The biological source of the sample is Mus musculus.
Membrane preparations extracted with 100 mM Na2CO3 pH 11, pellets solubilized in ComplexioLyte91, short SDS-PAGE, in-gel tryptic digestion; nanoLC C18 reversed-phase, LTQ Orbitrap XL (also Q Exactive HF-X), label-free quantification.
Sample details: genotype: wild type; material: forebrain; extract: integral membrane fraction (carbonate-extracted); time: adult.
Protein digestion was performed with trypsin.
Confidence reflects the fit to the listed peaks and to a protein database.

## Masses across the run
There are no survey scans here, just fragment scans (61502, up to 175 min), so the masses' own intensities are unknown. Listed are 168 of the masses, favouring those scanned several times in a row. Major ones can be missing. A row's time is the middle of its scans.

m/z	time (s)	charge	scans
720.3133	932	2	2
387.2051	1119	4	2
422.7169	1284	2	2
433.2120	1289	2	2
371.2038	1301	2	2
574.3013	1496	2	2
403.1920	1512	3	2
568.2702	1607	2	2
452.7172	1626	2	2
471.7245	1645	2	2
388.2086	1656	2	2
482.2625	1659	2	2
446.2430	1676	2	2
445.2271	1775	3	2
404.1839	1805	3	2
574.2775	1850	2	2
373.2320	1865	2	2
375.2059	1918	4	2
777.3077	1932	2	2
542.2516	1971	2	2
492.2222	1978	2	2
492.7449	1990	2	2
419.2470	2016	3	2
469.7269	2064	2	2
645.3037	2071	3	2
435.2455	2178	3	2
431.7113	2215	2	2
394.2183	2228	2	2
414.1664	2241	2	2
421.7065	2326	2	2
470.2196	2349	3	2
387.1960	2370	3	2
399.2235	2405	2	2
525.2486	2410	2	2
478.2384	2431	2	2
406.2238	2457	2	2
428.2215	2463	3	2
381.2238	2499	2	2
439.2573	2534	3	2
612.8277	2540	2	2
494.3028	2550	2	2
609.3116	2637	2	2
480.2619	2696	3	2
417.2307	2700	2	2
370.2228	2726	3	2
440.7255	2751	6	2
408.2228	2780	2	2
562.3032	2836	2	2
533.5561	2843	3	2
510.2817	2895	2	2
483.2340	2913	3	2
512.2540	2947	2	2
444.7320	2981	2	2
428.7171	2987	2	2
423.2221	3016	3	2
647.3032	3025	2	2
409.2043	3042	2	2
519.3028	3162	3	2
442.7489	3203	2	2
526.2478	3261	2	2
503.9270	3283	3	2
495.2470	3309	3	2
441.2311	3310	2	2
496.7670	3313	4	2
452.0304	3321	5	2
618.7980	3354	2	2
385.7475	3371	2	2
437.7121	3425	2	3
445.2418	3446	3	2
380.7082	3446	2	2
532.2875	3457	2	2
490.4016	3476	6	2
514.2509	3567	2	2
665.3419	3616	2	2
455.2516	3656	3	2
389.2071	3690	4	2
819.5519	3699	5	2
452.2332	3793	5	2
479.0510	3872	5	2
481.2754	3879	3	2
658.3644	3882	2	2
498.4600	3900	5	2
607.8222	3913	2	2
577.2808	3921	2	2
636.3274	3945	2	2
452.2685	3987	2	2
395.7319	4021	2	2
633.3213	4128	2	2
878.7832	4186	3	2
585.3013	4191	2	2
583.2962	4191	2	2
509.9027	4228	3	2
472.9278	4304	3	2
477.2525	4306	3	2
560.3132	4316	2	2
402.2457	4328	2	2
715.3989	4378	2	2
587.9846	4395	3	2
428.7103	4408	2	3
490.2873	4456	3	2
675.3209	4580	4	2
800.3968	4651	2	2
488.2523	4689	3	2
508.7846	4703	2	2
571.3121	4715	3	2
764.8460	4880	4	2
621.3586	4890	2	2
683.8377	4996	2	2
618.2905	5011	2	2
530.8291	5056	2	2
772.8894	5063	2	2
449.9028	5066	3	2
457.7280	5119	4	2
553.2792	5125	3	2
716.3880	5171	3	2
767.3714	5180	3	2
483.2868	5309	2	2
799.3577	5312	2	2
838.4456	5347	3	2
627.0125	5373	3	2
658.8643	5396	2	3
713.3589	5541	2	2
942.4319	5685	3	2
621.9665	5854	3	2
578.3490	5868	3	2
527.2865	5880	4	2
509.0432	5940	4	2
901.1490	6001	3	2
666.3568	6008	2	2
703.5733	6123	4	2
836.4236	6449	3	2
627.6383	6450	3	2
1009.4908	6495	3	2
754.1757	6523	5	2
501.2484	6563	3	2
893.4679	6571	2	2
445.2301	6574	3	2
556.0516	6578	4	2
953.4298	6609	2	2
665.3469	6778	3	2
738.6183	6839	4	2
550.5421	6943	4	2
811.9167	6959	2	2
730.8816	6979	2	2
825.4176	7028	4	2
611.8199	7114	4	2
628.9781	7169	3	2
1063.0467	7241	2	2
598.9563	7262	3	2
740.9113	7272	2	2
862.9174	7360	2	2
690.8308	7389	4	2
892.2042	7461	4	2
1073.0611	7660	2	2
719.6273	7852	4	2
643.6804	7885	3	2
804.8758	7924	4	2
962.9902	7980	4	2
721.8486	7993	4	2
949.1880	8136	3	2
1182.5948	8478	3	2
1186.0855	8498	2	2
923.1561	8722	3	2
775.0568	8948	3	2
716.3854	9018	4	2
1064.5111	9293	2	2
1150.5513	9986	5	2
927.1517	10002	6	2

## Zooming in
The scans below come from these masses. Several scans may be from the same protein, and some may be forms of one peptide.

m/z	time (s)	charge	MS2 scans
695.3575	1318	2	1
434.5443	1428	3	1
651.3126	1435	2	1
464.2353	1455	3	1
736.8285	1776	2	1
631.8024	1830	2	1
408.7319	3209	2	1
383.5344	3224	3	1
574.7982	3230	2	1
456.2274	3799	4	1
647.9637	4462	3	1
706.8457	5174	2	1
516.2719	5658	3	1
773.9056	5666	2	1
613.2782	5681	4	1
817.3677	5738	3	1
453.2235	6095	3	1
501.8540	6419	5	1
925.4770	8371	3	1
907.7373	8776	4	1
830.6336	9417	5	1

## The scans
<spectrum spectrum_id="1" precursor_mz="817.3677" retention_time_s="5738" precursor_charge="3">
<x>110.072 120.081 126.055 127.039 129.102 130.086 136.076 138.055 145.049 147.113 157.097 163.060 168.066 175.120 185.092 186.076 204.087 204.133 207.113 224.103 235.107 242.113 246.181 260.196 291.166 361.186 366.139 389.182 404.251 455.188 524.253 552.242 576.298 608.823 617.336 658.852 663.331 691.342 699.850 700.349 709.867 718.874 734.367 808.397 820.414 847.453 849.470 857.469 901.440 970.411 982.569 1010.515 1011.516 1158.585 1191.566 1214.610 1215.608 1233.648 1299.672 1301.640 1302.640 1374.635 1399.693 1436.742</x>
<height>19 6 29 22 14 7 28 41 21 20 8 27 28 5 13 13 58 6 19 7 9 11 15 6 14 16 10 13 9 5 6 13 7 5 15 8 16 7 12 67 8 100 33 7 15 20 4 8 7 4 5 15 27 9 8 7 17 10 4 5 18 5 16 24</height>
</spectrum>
Best match: INHFPEDTDYDHDSAEYLLR (tentative)
Source protein: Voltage-dependent calcium channel gamma-8 subunit (Cacng8, Q8VHW2), if the peptide is right
Fragment assignments:
110.07 → imm. H
120.08 → imm. F
136.08 → imm. Y
175.12 → y1

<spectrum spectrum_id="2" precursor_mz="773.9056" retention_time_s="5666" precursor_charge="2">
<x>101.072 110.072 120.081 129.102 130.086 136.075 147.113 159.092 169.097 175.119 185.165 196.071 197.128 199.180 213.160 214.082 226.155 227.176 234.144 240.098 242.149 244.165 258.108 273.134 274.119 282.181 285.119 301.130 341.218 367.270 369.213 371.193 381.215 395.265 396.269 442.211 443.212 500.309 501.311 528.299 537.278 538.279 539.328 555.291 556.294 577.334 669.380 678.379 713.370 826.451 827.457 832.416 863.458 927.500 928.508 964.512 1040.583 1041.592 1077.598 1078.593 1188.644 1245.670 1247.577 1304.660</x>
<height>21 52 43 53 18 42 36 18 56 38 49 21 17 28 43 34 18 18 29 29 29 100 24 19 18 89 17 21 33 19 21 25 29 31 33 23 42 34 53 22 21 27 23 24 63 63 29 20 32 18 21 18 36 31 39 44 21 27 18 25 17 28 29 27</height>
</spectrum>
Best match: GSSAGFLTLHNAFPK (good)
Source protein: Voltage-dependent calcium channel gamma-8 subunit (Cacng8, Q8VHW2)
Fragment assignments:
110.07 → imm. H
120.08 → imm. F
129.10 → y1-H2O
130.09 → y1-NH3
147.11 → y1
214.08 → b3-H2O
226.16 → y2-H2O
244.17 → y2
285.12 → b4-H2O
713.37 → y6
826.45 → y7
927.50 → y8
1040.58 → y9

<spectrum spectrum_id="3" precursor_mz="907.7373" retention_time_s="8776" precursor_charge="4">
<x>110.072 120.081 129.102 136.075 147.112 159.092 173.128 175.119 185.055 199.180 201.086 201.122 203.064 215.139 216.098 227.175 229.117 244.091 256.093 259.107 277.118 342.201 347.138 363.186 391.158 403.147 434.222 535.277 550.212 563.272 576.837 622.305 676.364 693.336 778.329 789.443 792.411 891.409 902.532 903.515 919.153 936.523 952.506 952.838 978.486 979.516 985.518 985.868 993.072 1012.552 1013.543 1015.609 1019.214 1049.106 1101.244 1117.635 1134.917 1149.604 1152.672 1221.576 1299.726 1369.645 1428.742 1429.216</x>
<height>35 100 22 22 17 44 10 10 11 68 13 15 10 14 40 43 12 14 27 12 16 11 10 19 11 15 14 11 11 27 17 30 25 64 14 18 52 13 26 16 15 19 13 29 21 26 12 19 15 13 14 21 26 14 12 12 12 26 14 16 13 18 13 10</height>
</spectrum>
Best match: LLTNMTVTNDYQHLLSGSVAGLFHLLLLGNGSTK (good)
Source protein: Armadillo repeat-containing protein 10 (Armc10, Q9D0L7)
Fragment assignments:
110.07 → imm. H
120.08 → imm. F
129.10 → y1-H2O
136.08 → imm. Y
147.11 → y1
159.09 → y3-H2O 2+
173.13 → TV-CO internal
199.18 → a2
201.12 → TV internal
215.14 → LT internal
216.10 → TN internal
227.18 → b2
347.14 → TNM internal
563.27 → y6
576.84 → y11 2+
676.36 → y7
789.44 → y8
902.53 → y9
952.51 → y27 3+
952.84 → y27 3+ iso1
985.52 → y28 3+
1015.61 → y10
1019.21 → y29 3+
1049.11 → y21 2+
1117.64 → y22 2+
1152.67 → y11
1299.73 → y12
Probably mixed in: DSAEFDLLFENAFDQWVASTASEK/3 at m/z 907.42, with b2 203.06, y3 363.19, b4 403.15, y4 434.22, b5 550.21, y6 622.31, y7 693.34, y8 792.41, b8 891.41, y9 978.49, y11 1221.58

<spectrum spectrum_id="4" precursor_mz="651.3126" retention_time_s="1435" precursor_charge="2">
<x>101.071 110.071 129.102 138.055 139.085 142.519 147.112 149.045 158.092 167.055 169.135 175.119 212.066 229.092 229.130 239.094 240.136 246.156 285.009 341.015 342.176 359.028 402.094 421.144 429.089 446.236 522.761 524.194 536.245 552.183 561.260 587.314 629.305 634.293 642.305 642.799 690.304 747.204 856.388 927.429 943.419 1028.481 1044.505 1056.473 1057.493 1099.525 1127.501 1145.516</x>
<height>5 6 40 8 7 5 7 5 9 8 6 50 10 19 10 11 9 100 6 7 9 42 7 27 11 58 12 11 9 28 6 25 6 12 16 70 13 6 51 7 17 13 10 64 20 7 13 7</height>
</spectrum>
Best match: NNLNREDAEAR (firm)
Source protein: Dephospho-CoA kinase domain-containing protein (Dcakd, Q8BHC4)
Fragment assignments:
158.09 → y1-NH3
175.12 → y1
212.07 → b2-NH3
229.09 → b2
229.13 → y2-NH3
246.16 → y2
342.18 → b3
446.24 → y4
561.26 → y5
642.31 → parent-H2O 2+
642.80 → parent-NH3 2+
690.30 → y6
856.39 → b7
927.43 → b8
943.42 → y8-NH3
1028.48 → a9
1056.47 → b9
1127.50 → b10

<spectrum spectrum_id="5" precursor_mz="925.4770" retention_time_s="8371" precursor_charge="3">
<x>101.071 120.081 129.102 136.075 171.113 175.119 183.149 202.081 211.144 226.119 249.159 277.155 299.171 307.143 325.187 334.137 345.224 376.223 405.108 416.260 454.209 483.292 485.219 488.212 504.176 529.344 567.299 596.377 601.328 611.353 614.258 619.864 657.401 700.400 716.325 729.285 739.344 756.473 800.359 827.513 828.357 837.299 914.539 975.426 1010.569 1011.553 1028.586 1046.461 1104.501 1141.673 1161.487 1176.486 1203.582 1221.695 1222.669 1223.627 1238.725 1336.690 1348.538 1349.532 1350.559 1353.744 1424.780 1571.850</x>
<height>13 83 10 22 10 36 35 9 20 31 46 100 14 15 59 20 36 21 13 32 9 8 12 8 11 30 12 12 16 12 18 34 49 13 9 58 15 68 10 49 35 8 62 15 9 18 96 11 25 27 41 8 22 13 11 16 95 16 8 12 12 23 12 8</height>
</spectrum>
Best match: IYVPQVC(+57.02)EDVFADPLNSAVQLAGLR (firm)
Source protein: Armadillo repeat-containing protein 10 (Armc10, Q9D0L7)
Fragment assignments:
101.07 → imm. Q
120.08 → imm. F
136.08 → imm. Y
175.12 → y1
183.15 → PL-CO internal
202.08 → NS internal
211.14 → PL internal
226.12 → PQ internal
249.16 → a2
277.16 → b2
325.19 → VPQ internal
345.22 → y3
376.22 → b3
405.11 → C(+57.02)ED internal
416.26 → y4
485.22 → PQVC(+57.02) internal
504.18 → VC(+57.02)ED internal
529.34 → y5
601.33 → b5
611.35 → y12-NH3 2+
614.26 → PQVC(+57.02)E internal
619.86 → y12 2+
657.40 → y6
700.40 → b6
729.29 → PQVC(+57.02)ED internal
756.47 → y7
827.51 → y8
914.54 → y9
1010.57 → y10-H2O
1011.55 → y10-NH3
1028.59 → y10
1104.50 → b9
1141.67 → y11
1203.58 → b10
1221.70 → y12-NH3
1238.73 → y12
1353.74 → y13
1424.78 → y14
1571.85 → y15
Probably mixed in: VAQLALLDGPFADLGDGGC(+57.02)YGDLFC(+57.02)K/3 at m/z 924.77, with b2 171.11, b3 299.17, y2 307.14, y3 454.21, b5 483.29, y4 567.30, b6 596.38, y6 739.34, y10 1176.49

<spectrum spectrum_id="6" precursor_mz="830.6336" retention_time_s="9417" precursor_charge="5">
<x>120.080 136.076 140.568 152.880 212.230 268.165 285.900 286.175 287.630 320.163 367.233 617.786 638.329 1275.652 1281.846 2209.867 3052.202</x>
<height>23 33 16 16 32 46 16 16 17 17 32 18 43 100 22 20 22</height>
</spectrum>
Best match: unassigned

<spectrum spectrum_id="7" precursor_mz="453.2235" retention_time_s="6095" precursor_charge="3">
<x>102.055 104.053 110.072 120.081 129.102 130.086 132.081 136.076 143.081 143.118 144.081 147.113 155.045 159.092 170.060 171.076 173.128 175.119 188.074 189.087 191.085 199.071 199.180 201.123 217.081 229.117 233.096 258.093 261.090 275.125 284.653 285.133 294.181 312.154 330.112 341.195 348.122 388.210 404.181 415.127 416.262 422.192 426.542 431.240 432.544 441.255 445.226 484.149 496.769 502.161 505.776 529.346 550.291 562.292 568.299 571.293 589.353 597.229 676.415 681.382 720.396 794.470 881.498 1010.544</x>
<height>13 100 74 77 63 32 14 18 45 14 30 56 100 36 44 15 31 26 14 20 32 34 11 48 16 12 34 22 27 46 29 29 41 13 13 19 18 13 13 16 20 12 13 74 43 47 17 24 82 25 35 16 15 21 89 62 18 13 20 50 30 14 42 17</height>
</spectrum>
Best match: unassigned

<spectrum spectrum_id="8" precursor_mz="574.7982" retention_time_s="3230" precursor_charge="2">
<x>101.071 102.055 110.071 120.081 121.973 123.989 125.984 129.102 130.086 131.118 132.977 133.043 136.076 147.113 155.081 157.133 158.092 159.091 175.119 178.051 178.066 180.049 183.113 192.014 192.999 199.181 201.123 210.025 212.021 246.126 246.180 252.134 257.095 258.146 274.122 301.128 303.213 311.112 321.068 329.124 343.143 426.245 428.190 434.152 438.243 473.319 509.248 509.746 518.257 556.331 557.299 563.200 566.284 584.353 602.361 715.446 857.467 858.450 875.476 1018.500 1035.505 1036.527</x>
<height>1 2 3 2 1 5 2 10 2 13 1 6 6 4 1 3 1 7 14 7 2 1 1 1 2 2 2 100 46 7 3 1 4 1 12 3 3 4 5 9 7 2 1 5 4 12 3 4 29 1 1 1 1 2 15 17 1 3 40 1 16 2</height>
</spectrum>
Best match: IC(+57.02)C(+57.02)LEGLKR (firm)
Source protein: Voltage-dependent calcium channel gamma-8 subunit (Cacng8, Q8VHW2)
Fragment assignments:
102.06 → imm. E
133.04 → imm. C(cam)
158.09 → y1-NH3
175.12 → y1
246.13 → a2
274.12 → b2
303.21 → y2
321.07 → C(+57.02)C(+57.02) internal
434.15 → b3
438.24 → y7 2+
473.32 → y4
509.25 → y8-H2O 2+
509.75 → y8-NH3 2+
518.26 → y8 2+
566.28 → parent-NH3 2+
584.35 → y5-H2O
602.36 → y5
715.45 → y6
857.47 → y7-H2O
858.45 → y7-NH3
875.48 → y7
1035.51 → y8

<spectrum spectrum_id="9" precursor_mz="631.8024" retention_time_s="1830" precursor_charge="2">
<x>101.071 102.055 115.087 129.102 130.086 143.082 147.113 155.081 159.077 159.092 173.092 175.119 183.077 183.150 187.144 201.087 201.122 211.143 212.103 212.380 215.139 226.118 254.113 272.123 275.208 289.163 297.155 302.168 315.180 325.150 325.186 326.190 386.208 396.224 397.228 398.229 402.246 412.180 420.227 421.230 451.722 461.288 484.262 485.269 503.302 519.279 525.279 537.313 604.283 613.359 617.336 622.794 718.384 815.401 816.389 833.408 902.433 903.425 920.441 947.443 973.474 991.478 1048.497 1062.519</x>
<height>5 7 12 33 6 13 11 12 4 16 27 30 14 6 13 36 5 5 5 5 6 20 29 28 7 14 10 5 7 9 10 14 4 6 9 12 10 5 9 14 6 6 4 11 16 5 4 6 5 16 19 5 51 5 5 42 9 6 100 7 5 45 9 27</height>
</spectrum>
Best match: EAAASN(+0.98)TNTLNR (firm)
Source protein: Voltage-dependent calcium channel gamma-8 subunit (Cacng8, Q8VHW2)
Fragment assignments:
102.06 → a1
115.09 → AA-CO internal
143.08 → AA internal
159.08 → AS internal
173.09 → a2
175.12 → y1
183.08 → b2-H2O
187.14 → TL-CO internal
201.09 → b2
215.14 → TL internal
254.11 → b3-H2O
272.12 → b3
289.16 → y2
325.15 → b4-H2O
402.25 → y3
412.18 → b5-H2O
451.72 → y8-H2O 2+
617.34 → y5
622.79 → parent-H2O 2+
718.38 → y6
815.40 → y7-H2O
816.39 → y7-NH3
833.41 → y7
902.43 → y8-H2O
903.43 → y8-NH3
920.44 → y8
973.47 → y9-H2O
991.48 → y9
1062.52 → y10

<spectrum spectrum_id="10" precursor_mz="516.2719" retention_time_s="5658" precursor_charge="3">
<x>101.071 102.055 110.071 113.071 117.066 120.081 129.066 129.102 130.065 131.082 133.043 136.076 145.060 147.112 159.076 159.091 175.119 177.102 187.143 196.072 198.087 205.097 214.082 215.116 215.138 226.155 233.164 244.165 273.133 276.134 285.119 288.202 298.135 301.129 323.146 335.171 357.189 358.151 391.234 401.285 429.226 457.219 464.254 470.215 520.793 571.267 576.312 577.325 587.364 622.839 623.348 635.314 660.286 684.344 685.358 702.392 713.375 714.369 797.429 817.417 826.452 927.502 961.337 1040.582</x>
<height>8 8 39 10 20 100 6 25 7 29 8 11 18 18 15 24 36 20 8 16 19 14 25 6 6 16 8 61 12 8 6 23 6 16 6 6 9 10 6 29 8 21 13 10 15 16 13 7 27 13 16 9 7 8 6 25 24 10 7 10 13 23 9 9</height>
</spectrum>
The same neutral mass as scan 2, at another charge and at about the same time. Shared peaks include scan 2's y1, y2, y6, y7, y8 and y9.
Best match: GSSAGFLTLHNAFPK (firm)
Source protein: Voltage-dependent calcium channel gamma-8 subunit (Cacng8, Q8VHW2)
Fragment assignments:
101.07 → AG-CO internal
110.07 → imm. H
117.07 → a2
120.08 → imm. F
129.07 → AG internal
129.10 → y1-H2O
131.08 → SA-CO internal
145.06 → b2
147.11 → y1
159.08 → SA internal
177.10 → GF-CO internal
187.14 → LT-CO internal
205.10 → GF internal
214.08 → b3-H2O
215.14 → LT internal
226.16 → y2-H2O
244.17 → y2
276.13 → AGF internal
285.12 → b4-H2O
323.15 → HNA internal
357.19 → y6 2+
391.23 → y3
464.25 → y8 2+
470.22 → HNAF internal
520.79 → y9 2+
576.31 → y5
622.84 → y11 2+
713.38 → y6
826.45 → y7
927.50 → y8
1040.58 → y9
Probably mixed in: HYGVNC(+57.02)DDWLLR/3 at m/z 516.57, with y1 175.12, y2 288.20, b2 301.13, b3 358.15, y3 401.29, b4 457.22, y4 587.36, y5 702.39, y6 817.42, b8 961.34

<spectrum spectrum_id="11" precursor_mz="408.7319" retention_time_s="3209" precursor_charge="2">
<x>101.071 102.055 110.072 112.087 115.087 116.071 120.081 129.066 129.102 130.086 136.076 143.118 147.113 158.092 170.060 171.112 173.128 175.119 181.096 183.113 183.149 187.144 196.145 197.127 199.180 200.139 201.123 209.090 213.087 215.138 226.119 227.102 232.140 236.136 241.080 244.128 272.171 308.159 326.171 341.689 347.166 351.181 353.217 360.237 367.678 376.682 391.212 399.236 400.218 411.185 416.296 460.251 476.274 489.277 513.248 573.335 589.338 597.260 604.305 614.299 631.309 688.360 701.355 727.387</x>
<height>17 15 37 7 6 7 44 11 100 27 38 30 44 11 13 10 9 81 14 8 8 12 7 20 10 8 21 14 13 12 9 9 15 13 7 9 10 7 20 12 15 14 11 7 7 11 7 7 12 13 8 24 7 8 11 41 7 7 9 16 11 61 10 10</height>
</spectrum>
Best match: KDILGDR (firm)
Source protein: Amine oxidase [flavin-containing] B (Maob, Q8BW75)
Fragment assignments:
112.09 → imm. R-NH3
158.09 → y1-NH3
175.12 → y1
226.12 → b2-H2O
227.10 → b2-NH3
244.13 → b2
347.17 → y3
400.22 → parent-NH3 2+
460.25 → y4
573.34 → y5
688.36 → y6

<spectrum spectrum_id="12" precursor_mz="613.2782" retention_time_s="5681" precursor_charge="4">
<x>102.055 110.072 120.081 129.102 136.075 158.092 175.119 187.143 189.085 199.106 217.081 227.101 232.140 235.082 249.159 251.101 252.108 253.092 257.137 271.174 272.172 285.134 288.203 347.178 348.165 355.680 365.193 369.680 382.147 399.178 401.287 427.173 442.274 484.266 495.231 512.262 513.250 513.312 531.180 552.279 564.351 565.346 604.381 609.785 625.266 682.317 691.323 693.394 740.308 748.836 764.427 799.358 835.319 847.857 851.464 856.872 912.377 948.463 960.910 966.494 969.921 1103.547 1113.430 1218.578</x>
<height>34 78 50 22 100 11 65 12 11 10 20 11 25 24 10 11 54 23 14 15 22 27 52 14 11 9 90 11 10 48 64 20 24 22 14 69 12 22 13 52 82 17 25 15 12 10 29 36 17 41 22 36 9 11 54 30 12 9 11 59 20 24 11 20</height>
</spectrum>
Best match: INHFPEDTDYDHDSAEYLLR (firm)
Source protein: Voltage-dependent calcium channel gamma-8 subunit (Cacng8, Q8VHW2)
Fragment assignments:
102.06 → imm. E
110.07 → imm. H
120.08 → imm. F
136.08 → imm. Y
158.09 → y1-NH3
175.12 → y1
189.09 → DT-CO internal
199.11 → PE-CO internal
217.08 → DT internal
227.10 → PE internal
252.11 → NH internal
253.09 → DH internal
271.17 → y2-NH3
285.13 → HF internal
288.20 → y2
347.18 → b3-H2O
348.17 → b3-NH3
365.19 → b3
369.68 → b6 2+
399.18 → NHF internal
401.29 → y3
484.27 → a4
495.23 → b4-NH3
512.26 → b4
531.18 → DYDH internal
552.28 → y9 2+
564.35 → y4
609.79 → y10 2+
682.32 → y11-H2O 2+
691.32 → y11 2+
693.39 → y5
748.84 → y12 2+
764.43 → y6
799.36 → y13 2+
835.32 → b14-NH3 2+
851.46 → y7
856.87 → y14 2+
960.91 → y16-H2O 2+
966.49 → y8
969.92 → y16 2+
1103.55 → y9
1218.58 → y10

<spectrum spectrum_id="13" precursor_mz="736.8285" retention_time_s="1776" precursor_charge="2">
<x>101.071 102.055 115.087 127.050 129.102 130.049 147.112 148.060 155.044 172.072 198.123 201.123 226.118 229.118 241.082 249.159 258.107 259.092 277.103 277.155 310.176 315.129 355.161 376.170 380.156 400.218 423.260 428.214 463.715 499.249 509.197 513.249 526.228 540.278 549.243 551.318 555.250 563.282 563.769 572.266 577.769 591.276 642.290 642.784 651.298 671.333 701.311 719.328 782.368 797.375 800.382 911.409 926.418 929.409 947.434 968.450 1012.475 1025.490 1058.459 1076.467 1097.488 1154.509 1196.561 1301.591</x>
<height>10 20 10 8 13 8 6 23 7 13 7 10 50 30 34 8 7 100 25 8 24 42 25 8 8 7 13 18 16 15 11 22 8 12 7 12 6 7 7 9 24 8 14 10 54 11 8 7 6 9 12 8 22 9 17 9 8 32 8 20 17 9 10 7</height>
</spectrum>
Best match: GNPQEGKQEEVEE (firm)
Source protein: Choline transporter-like protein (Slc44a2, A0A1L1SU40)
Fragment assignments:
101.07 → imm. Q
102.06 → imm. E
130.05 → y1-H2O
148.06 → y1
155.04 → b2-NH3
172.07 → b2
259.09 → y2-H2O
277.10 → y2
315.13 → QEG internal
355.16 → PQE internal
376.17 → y3
380.16 → b4-NH3
509.20 → b5-NH3
526.23 → b5
540.28 → PQEGK internal
549.24 → b10 2+
642.29 → y11-H2O 2+
642.78 → y11-NH3 2+
651.30 → y11 2+
929.41 → y8-H2O
947.43 → y8
968.45 → b9
1058.46 → y9-H2O
1076.47 → y9
1097.49 → b10
1196.56 → b11
1301.59 → y11

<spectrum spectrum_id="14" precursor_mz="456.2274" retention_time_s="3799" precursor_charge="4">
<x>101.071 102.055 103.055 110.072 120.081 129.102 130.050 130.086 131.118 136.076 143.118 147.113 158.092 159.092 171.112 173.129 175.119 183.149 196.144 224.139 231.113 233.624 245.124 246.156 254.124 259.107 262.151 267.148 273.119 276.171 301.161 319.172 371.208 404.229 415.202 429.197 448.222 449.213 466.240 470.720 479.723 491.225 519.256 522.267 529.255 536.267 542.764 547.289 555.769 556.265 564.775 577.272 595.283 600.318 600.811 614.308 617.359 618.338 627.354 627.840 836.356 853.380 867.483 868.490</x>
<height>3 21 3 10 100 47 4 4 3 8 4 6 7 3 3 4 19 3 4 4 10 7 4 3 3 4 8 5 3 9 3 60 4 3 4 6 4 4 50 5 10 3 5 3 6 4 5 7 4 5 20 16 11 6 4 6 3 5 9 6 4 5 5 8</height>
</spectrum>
Best match: FKQDSNHTIGVEFGSR (firm)
Source protein: Ras-related protein Rab-4B (Rab4b, Q91ZR1)
Fragment assignments:
101.07 → imm. Q
102.06 → imm. E
110.07 → imm. H
120.08 → imm. F
143.12 → IG-CO internal
158.09 → y1-NH3
171.11 → IG internal
175.12 → y1
233.62 → y4 2+
245.12 → y2-NH3
262.15 → y2
276.17 → b2
301.16 → y3-H2O
319.17 → y3
404.23 → b3
429.20 → b7 2+
449.21 → y4-NH3
466.24 → y4
470.72 → b8-H2O 2+
479.72 → b8 2+
519.26 → b4
536.27 → b9 2+
555.77 → b10-H2O 2+
556.27 → b10-NH3 2+
564.78 → b10 2+
577.27 → y5-H2O
595.28 → y5
614.31 → b11 2+

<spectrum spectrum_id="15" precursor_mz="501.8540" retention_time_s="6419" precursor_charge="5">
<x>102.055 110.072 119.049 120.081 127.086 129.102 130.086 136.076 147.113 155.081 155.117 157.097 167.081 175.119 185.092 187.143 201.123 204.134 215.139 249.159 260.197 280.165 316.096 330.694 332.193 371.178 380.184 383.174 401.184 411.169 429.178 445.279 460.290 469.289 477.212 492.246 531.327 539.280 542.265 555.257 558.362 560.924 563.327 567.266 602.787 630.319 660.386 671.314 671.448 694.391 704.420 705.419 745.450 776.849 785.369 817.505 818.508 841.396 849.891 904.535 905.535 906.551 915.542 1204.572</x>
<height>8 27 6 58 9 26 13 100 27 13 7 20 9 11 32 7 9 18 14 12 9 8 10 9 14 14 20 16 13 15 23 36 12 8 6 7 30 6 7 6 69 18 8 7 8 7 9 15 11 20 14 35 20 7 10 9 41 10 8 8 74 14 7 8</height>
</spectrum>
Best match: KLAFAYLEDLHSEFDEQHGKK (good)
Source protein: Vesicle-trafficking protein SEC22b (Sec22b, O08547)
Fragment assignments:
102.06 → imm. E
110.07 → imm. H
120.08 → imm. F
129.10 → y1-H2O
130.09 → y1-NH3
136.08 → imm. Y
147.11 → y1
460.29 → b4
469.29 → y4
531.33 → b5
602.79 → y10 2+
671.31 → y11 2+
694.39 → b6
776.85 → y13-NH3 2+
785.37 → y13 2+
849.89 → y14 2+
1204.57 → y10

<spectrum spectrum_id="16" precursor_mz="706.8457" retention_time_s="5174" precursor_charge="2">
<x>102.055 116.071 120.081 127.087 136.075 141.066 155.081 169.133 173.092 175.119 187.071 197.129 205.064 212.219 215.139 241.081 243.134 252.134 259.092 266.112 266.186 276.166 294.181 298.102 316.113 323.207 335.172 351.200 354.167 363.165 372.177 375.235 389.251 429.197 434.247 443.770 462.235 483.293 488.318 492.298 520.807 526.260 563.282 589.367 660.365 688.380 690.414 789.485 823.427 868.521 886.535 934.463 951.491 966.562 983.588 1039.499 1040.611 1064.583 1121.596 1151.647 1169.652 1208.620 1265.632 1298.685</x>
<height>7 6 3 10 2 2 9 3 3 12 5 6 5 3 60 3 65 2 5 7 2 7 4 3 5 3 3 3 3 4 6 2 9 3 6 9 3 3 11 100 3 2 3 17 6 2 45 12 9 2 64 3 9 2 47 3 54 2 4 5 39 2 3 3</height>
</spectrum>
Best match: M(+15.99)GSGIQYGDISLR (good)
Source protein: Ras-related protein Rab-4B (Rab4b, Q91ZR1)
Fragment assignments:
136.08 → imm. Y
141.07 → b2-CH4SO
175.12 → y1
205.06 → b2
375.24 → y3
488.32 → y4
526.26 → b6-CH4SO
660.37 → y6
823.43 → y7
934.46 → y8-NH3
951.49 → y8
1064.58 → y9
1121.60 → y10
1208.62 → y11
1265.63 → y12
Probably mixed in: LEEGPPVTTVLTR/2 at m/z 706.39, with b2 243.13, y2 276.17, b3 372.18, y3 389.25, b4 429.20, y5 589.37, y6 690.41, y7 789.49, y8 886.54, y9 983.59, y10 1040.61, y11 1169.65

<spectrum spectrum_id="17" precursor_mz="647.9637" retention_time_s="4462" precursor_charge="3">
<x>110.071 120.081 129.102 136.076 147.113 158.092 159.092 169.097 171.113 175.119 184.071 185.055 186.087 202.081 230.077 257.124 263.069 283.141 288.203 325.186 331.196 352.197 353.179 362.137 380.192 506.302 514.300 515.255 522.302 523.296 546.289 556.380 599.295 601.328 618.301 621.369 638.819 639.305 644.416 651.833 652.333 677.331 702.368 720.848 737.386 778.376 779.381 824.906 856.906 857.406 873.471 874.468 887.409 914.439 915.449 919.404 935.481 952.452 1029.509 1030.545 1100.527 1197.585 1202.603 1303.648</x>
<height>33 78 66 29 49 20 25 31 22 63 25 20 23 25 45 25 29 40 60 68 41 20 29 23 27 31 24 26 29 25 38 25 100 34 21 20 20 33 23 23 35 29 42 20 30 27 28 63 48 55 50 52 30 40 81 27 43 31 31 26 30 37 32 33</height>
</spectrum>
Best match: NDGSQERPYFM(+15.99)SPELR (good)
Source protein: Choline transporter-like protein (Slc44a2, A0A1L1SU40)
Fragment assignments:
120.08 → imm. F
136.08 → imm. Y
158.09 → y1-NH3
175.12 → y1
202.08 → a2
230.08 → b2
288.20 → y2
514.30 → y4
601.33 → y5
720.85 → y11 2+
824.91 → y14-CH4SO 2+
856.91 → y14 2+
857.41 → y14 2+ iso1

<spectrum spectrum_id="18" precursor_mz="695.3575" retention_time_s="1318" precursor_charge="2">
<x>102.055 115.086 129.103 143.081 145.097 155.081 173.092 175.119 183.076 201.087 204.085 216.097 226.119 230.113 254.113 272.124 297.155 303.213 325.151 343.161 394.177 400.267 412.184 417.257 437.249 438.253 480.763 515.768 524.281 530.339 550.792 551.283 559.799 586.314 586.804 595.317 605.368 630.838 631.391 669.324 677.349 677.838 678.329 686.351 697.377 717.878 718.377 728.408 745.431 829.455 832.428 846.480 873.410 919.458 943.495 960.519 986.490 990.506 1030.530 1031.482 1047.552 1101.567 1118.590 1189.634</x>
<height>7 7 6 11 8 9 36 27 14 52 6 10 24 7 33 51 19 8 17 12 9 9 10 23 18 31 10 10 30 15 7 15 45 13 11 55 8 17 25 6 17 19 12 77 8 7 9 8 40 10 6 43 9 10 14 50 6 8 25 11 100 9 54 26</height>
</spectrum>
Compared with scan 9, the neutral mass is about 127.11 Da heavier. Recurring here: that scan's b2 and b3. Moved by the same mass: scan 9's y7 to 960.52 (y8 here), y8 to 1047.55 (y9 here), y9 to 1118.59 (y10 here), y10 to 1189.63 (y11 here).
Best match: EAAASNTNTLNRK (firm)
Source protein: Voltage-dependent calcium channel gamma-8 subunit (Cacng8, Q8VHW2)
Fragment assignments:
102.06 → a1
115.09 → AA-CO internal
129.10 → y1-H2O
143.08 → AA internal
173.09 → a2
183.08 → b2-H2O
201.09 → b2
216.10 → NT internal
230.11 → AAS internal
254.11 → b3-H2O
272.12 → b3
303.21 → y2
325.15 → b4-H2O
343.16 → b4
412.18 → b5-H2O
417.26 → y3
480.76 → y8 2+
515.77 → y9-NH3 2+
524.28 → y9 2+
530.34 → y4
550.79 → y10-H2O 2+
551.28 → y10-NH3 2+
559.80 → y10 2+
586.31 → y11-H2O 2+
586.80 → y11-NH3 2+
595.32 → y11 2+
630.84 → y12 2+
631.39 → y5
686.35 → parent-H2O 2+
728.41 → y6-NH3
745.43 → y6
829.46 → y7-NH3
846.48 → y7
943.50 → y8-NH3
960.52 → y8
1030.53 → y9-NH3
1047.55 → y9
1101.57 → y10-NH3
1118.59 → y10
1189.63 → y11

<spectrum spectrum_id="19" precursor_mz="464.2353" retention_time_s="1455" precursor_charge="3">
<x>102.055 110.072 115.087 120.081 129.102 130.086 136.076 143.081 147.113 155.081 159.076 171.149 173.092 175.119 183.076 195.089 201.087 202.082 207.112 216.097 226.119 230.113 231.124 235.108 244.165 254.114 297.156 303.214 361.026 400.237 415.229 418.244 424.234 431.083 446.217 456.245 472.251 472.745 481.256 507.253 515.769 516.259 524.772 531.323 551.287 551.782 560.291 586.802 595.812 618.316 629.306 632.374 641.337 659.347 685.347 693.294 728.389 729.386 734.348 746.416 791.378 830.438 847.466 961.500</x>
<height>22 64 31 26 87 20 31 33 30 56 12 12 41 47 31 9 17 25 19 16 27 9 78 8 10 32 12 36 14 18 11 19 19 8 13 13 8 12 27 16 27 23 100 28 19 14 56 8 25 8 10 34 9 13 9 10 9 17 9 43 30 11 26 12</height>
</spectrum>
Against scan 18, the neutral mass is about 0.98 Da heavier. The peaks in common include that scan's b2 and y2. Moved by the same mass: that scan's y3 to 418.24, y4 to 531.32, y5 to 632.37, y6 to 746.42, y7 to 847.47.
Best match: EAAASNTNTLN(+0.98)RK (firm)
Source protein: Voltage-dependent calcium channel gamma-8 subunit (Cacng8, Q8VHW2)
Fragment assignments:
102.06 → a1
115.09 → AA-CO internal
129.10 → y1-H2O
130.09 → y1-NH3
143.08 → AA internal
147.11 → y1
159.08 → AS internal
173.09 → a2
183.08 → b2-H2O
201.09 → b2
202.08 → SN internal
216.10 → NT internal
230.11 → AAS internal
254.11 → b3-H2O
303.21 → y2
415.23 → y7-H2O 2+
418.24 → y3
424.23 → y7 2+
472.25 → y8-H2O 2+
472.75 → y8-NH3 2+
481.26 → y8 2+
515.77 → y9-H2O 2+
516.26 → y9-NH3 2+
524.77 → y9 2+
531.32 → y4
551.29 → y10-H2O 2+
551.78 → y10-NH3 2+
560.29 → y10 2+
586.80 → y11-H2O 2+
595.81 → y11 2+
632.37 → y5
729.39 → y6-NH3
746.42 → y6
830.44 → y7-NH3
847.47 → y7
961.50 → y8

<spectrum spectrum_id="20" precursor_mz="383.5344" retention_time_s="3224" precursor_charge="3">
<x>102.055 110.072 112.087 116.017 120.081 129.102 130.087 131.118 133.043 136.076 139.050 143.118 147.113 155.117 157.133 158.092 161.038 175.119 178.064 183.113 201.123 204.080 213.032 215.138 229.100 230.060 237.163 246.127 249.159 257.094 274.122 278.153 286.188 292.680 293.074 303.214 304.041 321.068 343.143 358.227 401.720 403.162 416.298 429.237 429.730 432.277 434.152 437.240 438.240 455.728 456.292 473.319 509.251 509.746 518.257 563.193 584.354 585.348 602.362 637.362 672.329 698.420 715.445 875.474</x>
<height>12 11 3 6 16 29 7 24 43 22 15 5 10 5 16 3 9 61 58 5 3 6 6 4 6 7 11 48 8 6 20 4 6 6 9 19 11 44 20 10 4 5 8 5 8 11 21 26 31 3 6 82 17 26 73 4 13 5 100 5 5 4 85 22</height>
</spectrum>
The same neutral mass as scan 8, at another charge and at about the same time. Shared peaks include scan 8's y1, y2, y4, y5, y6, y7, y7 2+ and y8 2+.
Best match: IC(+57.02)C(+57.02)LEGLKR (firm)
Source protein: Voltage-dependent calcium channel gamma-8 subunit (Cacng8, Q8VHW2)
Fragment assignments:
102.06 → imm. E
112.09 → imm. R-NH3
133.04 → imm. C(cam)
158.09 → y1-NH3
175.12 → y1
237.16 → y4 2+
246.13 → a2
274.12 → b2
286.19 → y2-NH3
292.68 → y5-H2O 2+
293.07 → C(+57.02)C(+57.02)-CO internal
303.21 → y2
321.07 → C(+57.02)C(+57.02) internal
358.23 → y6 2+
403.16 → C(+57.02)LE internal
416.30 → y3
429.24 → y7-H2O 2+
429.73 → y7-NH3 2+
434.15 → b3
438.24 → y7 2+
456.29 → y4-NH3
473.32 → y4
509.25 → y8-H2O 2+
509.75 → y8-NH3 2+
518.26 → y8 2+
563.19 → C(+57.02)C(+57.02)LE internal
584.35 → y5-H2O
602.36 → y5
698.42 → y6-NH3
715.45 → y6
875.47 → y7

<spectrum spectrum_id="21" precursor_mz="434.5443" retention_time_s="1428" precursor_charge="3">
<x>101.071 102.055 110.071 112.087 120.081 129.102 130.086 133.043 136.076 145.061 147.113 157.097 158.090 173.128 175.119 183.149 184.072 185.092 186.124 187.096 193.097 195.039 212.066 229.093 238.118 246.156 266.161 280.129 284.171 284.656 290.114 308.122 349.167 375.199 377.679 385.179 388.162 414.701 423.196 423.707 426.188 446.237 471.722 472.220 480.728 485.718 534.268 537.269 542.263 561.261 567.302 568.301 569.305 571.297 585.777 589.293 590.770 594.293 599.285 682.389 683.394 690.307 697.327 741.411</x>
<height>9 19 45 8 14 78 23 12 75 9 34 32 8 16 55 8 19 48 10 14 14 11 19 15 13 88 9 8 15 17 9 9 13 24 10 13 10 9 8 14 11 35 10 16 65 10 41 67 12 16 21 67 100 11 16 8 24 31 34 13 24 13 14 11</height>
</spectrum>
Same neutral mass as scan 4, at another charge and at about the same time. The peaks in common include scan 4's b2, y1, y2, y4, y5 and y6.
Best match: NNLNREDAEAR (firm)
Source protein: Dephospho-CoA kinase domain-containing protein (Dcakd, Q8BHC4)
Fragment assignments:
102.06 → imm. E
112.09 → imm. R-NH3
158.09 → y1-NH3
175.12 → y1
212.07 → b2-NH3
229.09 → b2
246.16 → y2
375.20 → y3
414.70 → y7-H2O 2+
423.71 → y7 2+
446.24 → y4
471.72 → y8-H2O 2+
472.22 → y8-NH3 2+
480.73 → y8 2+
537.27 → y9 2+
561.26 → y5
585.78 → y10-NH3 2+
594.29 → y10 2+
690.31 → y6

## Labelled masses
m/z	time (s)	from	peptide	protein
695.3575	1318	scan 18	EAAASNTNTLNRK	Cacng8
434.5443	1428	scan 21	NNLNREDAEAR	Dcakd
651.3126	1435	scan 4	NNLNREDAEAR	Dcakd
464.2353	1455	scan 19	EAAASNTNTLN(+0.98)RK	Cacng8
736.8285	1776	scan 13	GNPQEGKQEEVEE	Slc44a2
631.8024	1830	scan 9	EAAASN(+0.98)TNTLNR	Cacng8
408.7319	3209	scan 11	KDILGDR	Maob
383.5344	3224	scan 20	IC(+57.02)C(+57.02)LEGLKR	Cacng8
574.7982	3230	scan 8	IC(+57.02)C(+57.02)LEGLKR	Cacng8
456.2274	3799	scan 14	FKQDSNHTIGVEFGSR	Rab4b
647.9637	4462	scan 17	NDGSQERPYFM(+15.99)SPELR	Slc44a2
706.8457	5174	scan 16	M(+15.99)GSGIQYGDISLR	Rab4b
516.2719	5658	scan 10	GSSAGFLTLHNAFPK	Cacng8
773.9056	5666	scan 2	GSSAGFLTLHNAFPK	Cacng8
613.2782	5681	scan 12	INHFPEDTDYDHDSAEYLLR	Cacng8
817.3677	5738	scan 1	INHFPEDTDYDHDSAEYLLR (uncertain)	Cacng8, if the peptide is right
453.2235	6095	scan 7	unknown	-
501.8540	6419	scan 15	KLAFAYLEDLHSEFDEQHGKK	Sec22b
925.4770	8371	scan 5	IYVPQVC(+57.02)EDVFADPLNSAVQLAGLR	Armc10
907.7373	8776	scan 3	LLTNMTVTNDYQHLLSGSVAGLFHLLLLGNGSTK	Armc10
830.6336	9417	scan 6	unknown	-

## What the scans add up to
- Scans 2, 8, 9, 10, 12, 18, 19 and 20: 5 peptides of Voltage-dependent calcium channel gamma-8 subunit (Cacng8, Q8VHW2). These scans cover residues 89-97, 103-122, 356-370 and 407-419 of its 423 residues. Scan 1 may belong here too.
- Scans 3 and 5: 2 peptides of Armadillo repeat-containing protein 10 (Armc10, Q9D0L7). These scans cover residues 140-198 of its 306 residues.
- Scans 13 and 17: 2 peptides of Choline transporter-like protein (Slc44a2, A0A1L1SU40). These scans cover residues 136-151 and 157-169 of its 170 residues.
- Scans 14 and 16: 2 peptides of Ras-related protein Rab-4B (Rab4b, Q91ZR1). These scans cover residues 33-48 and 183-195 of its 213 residues.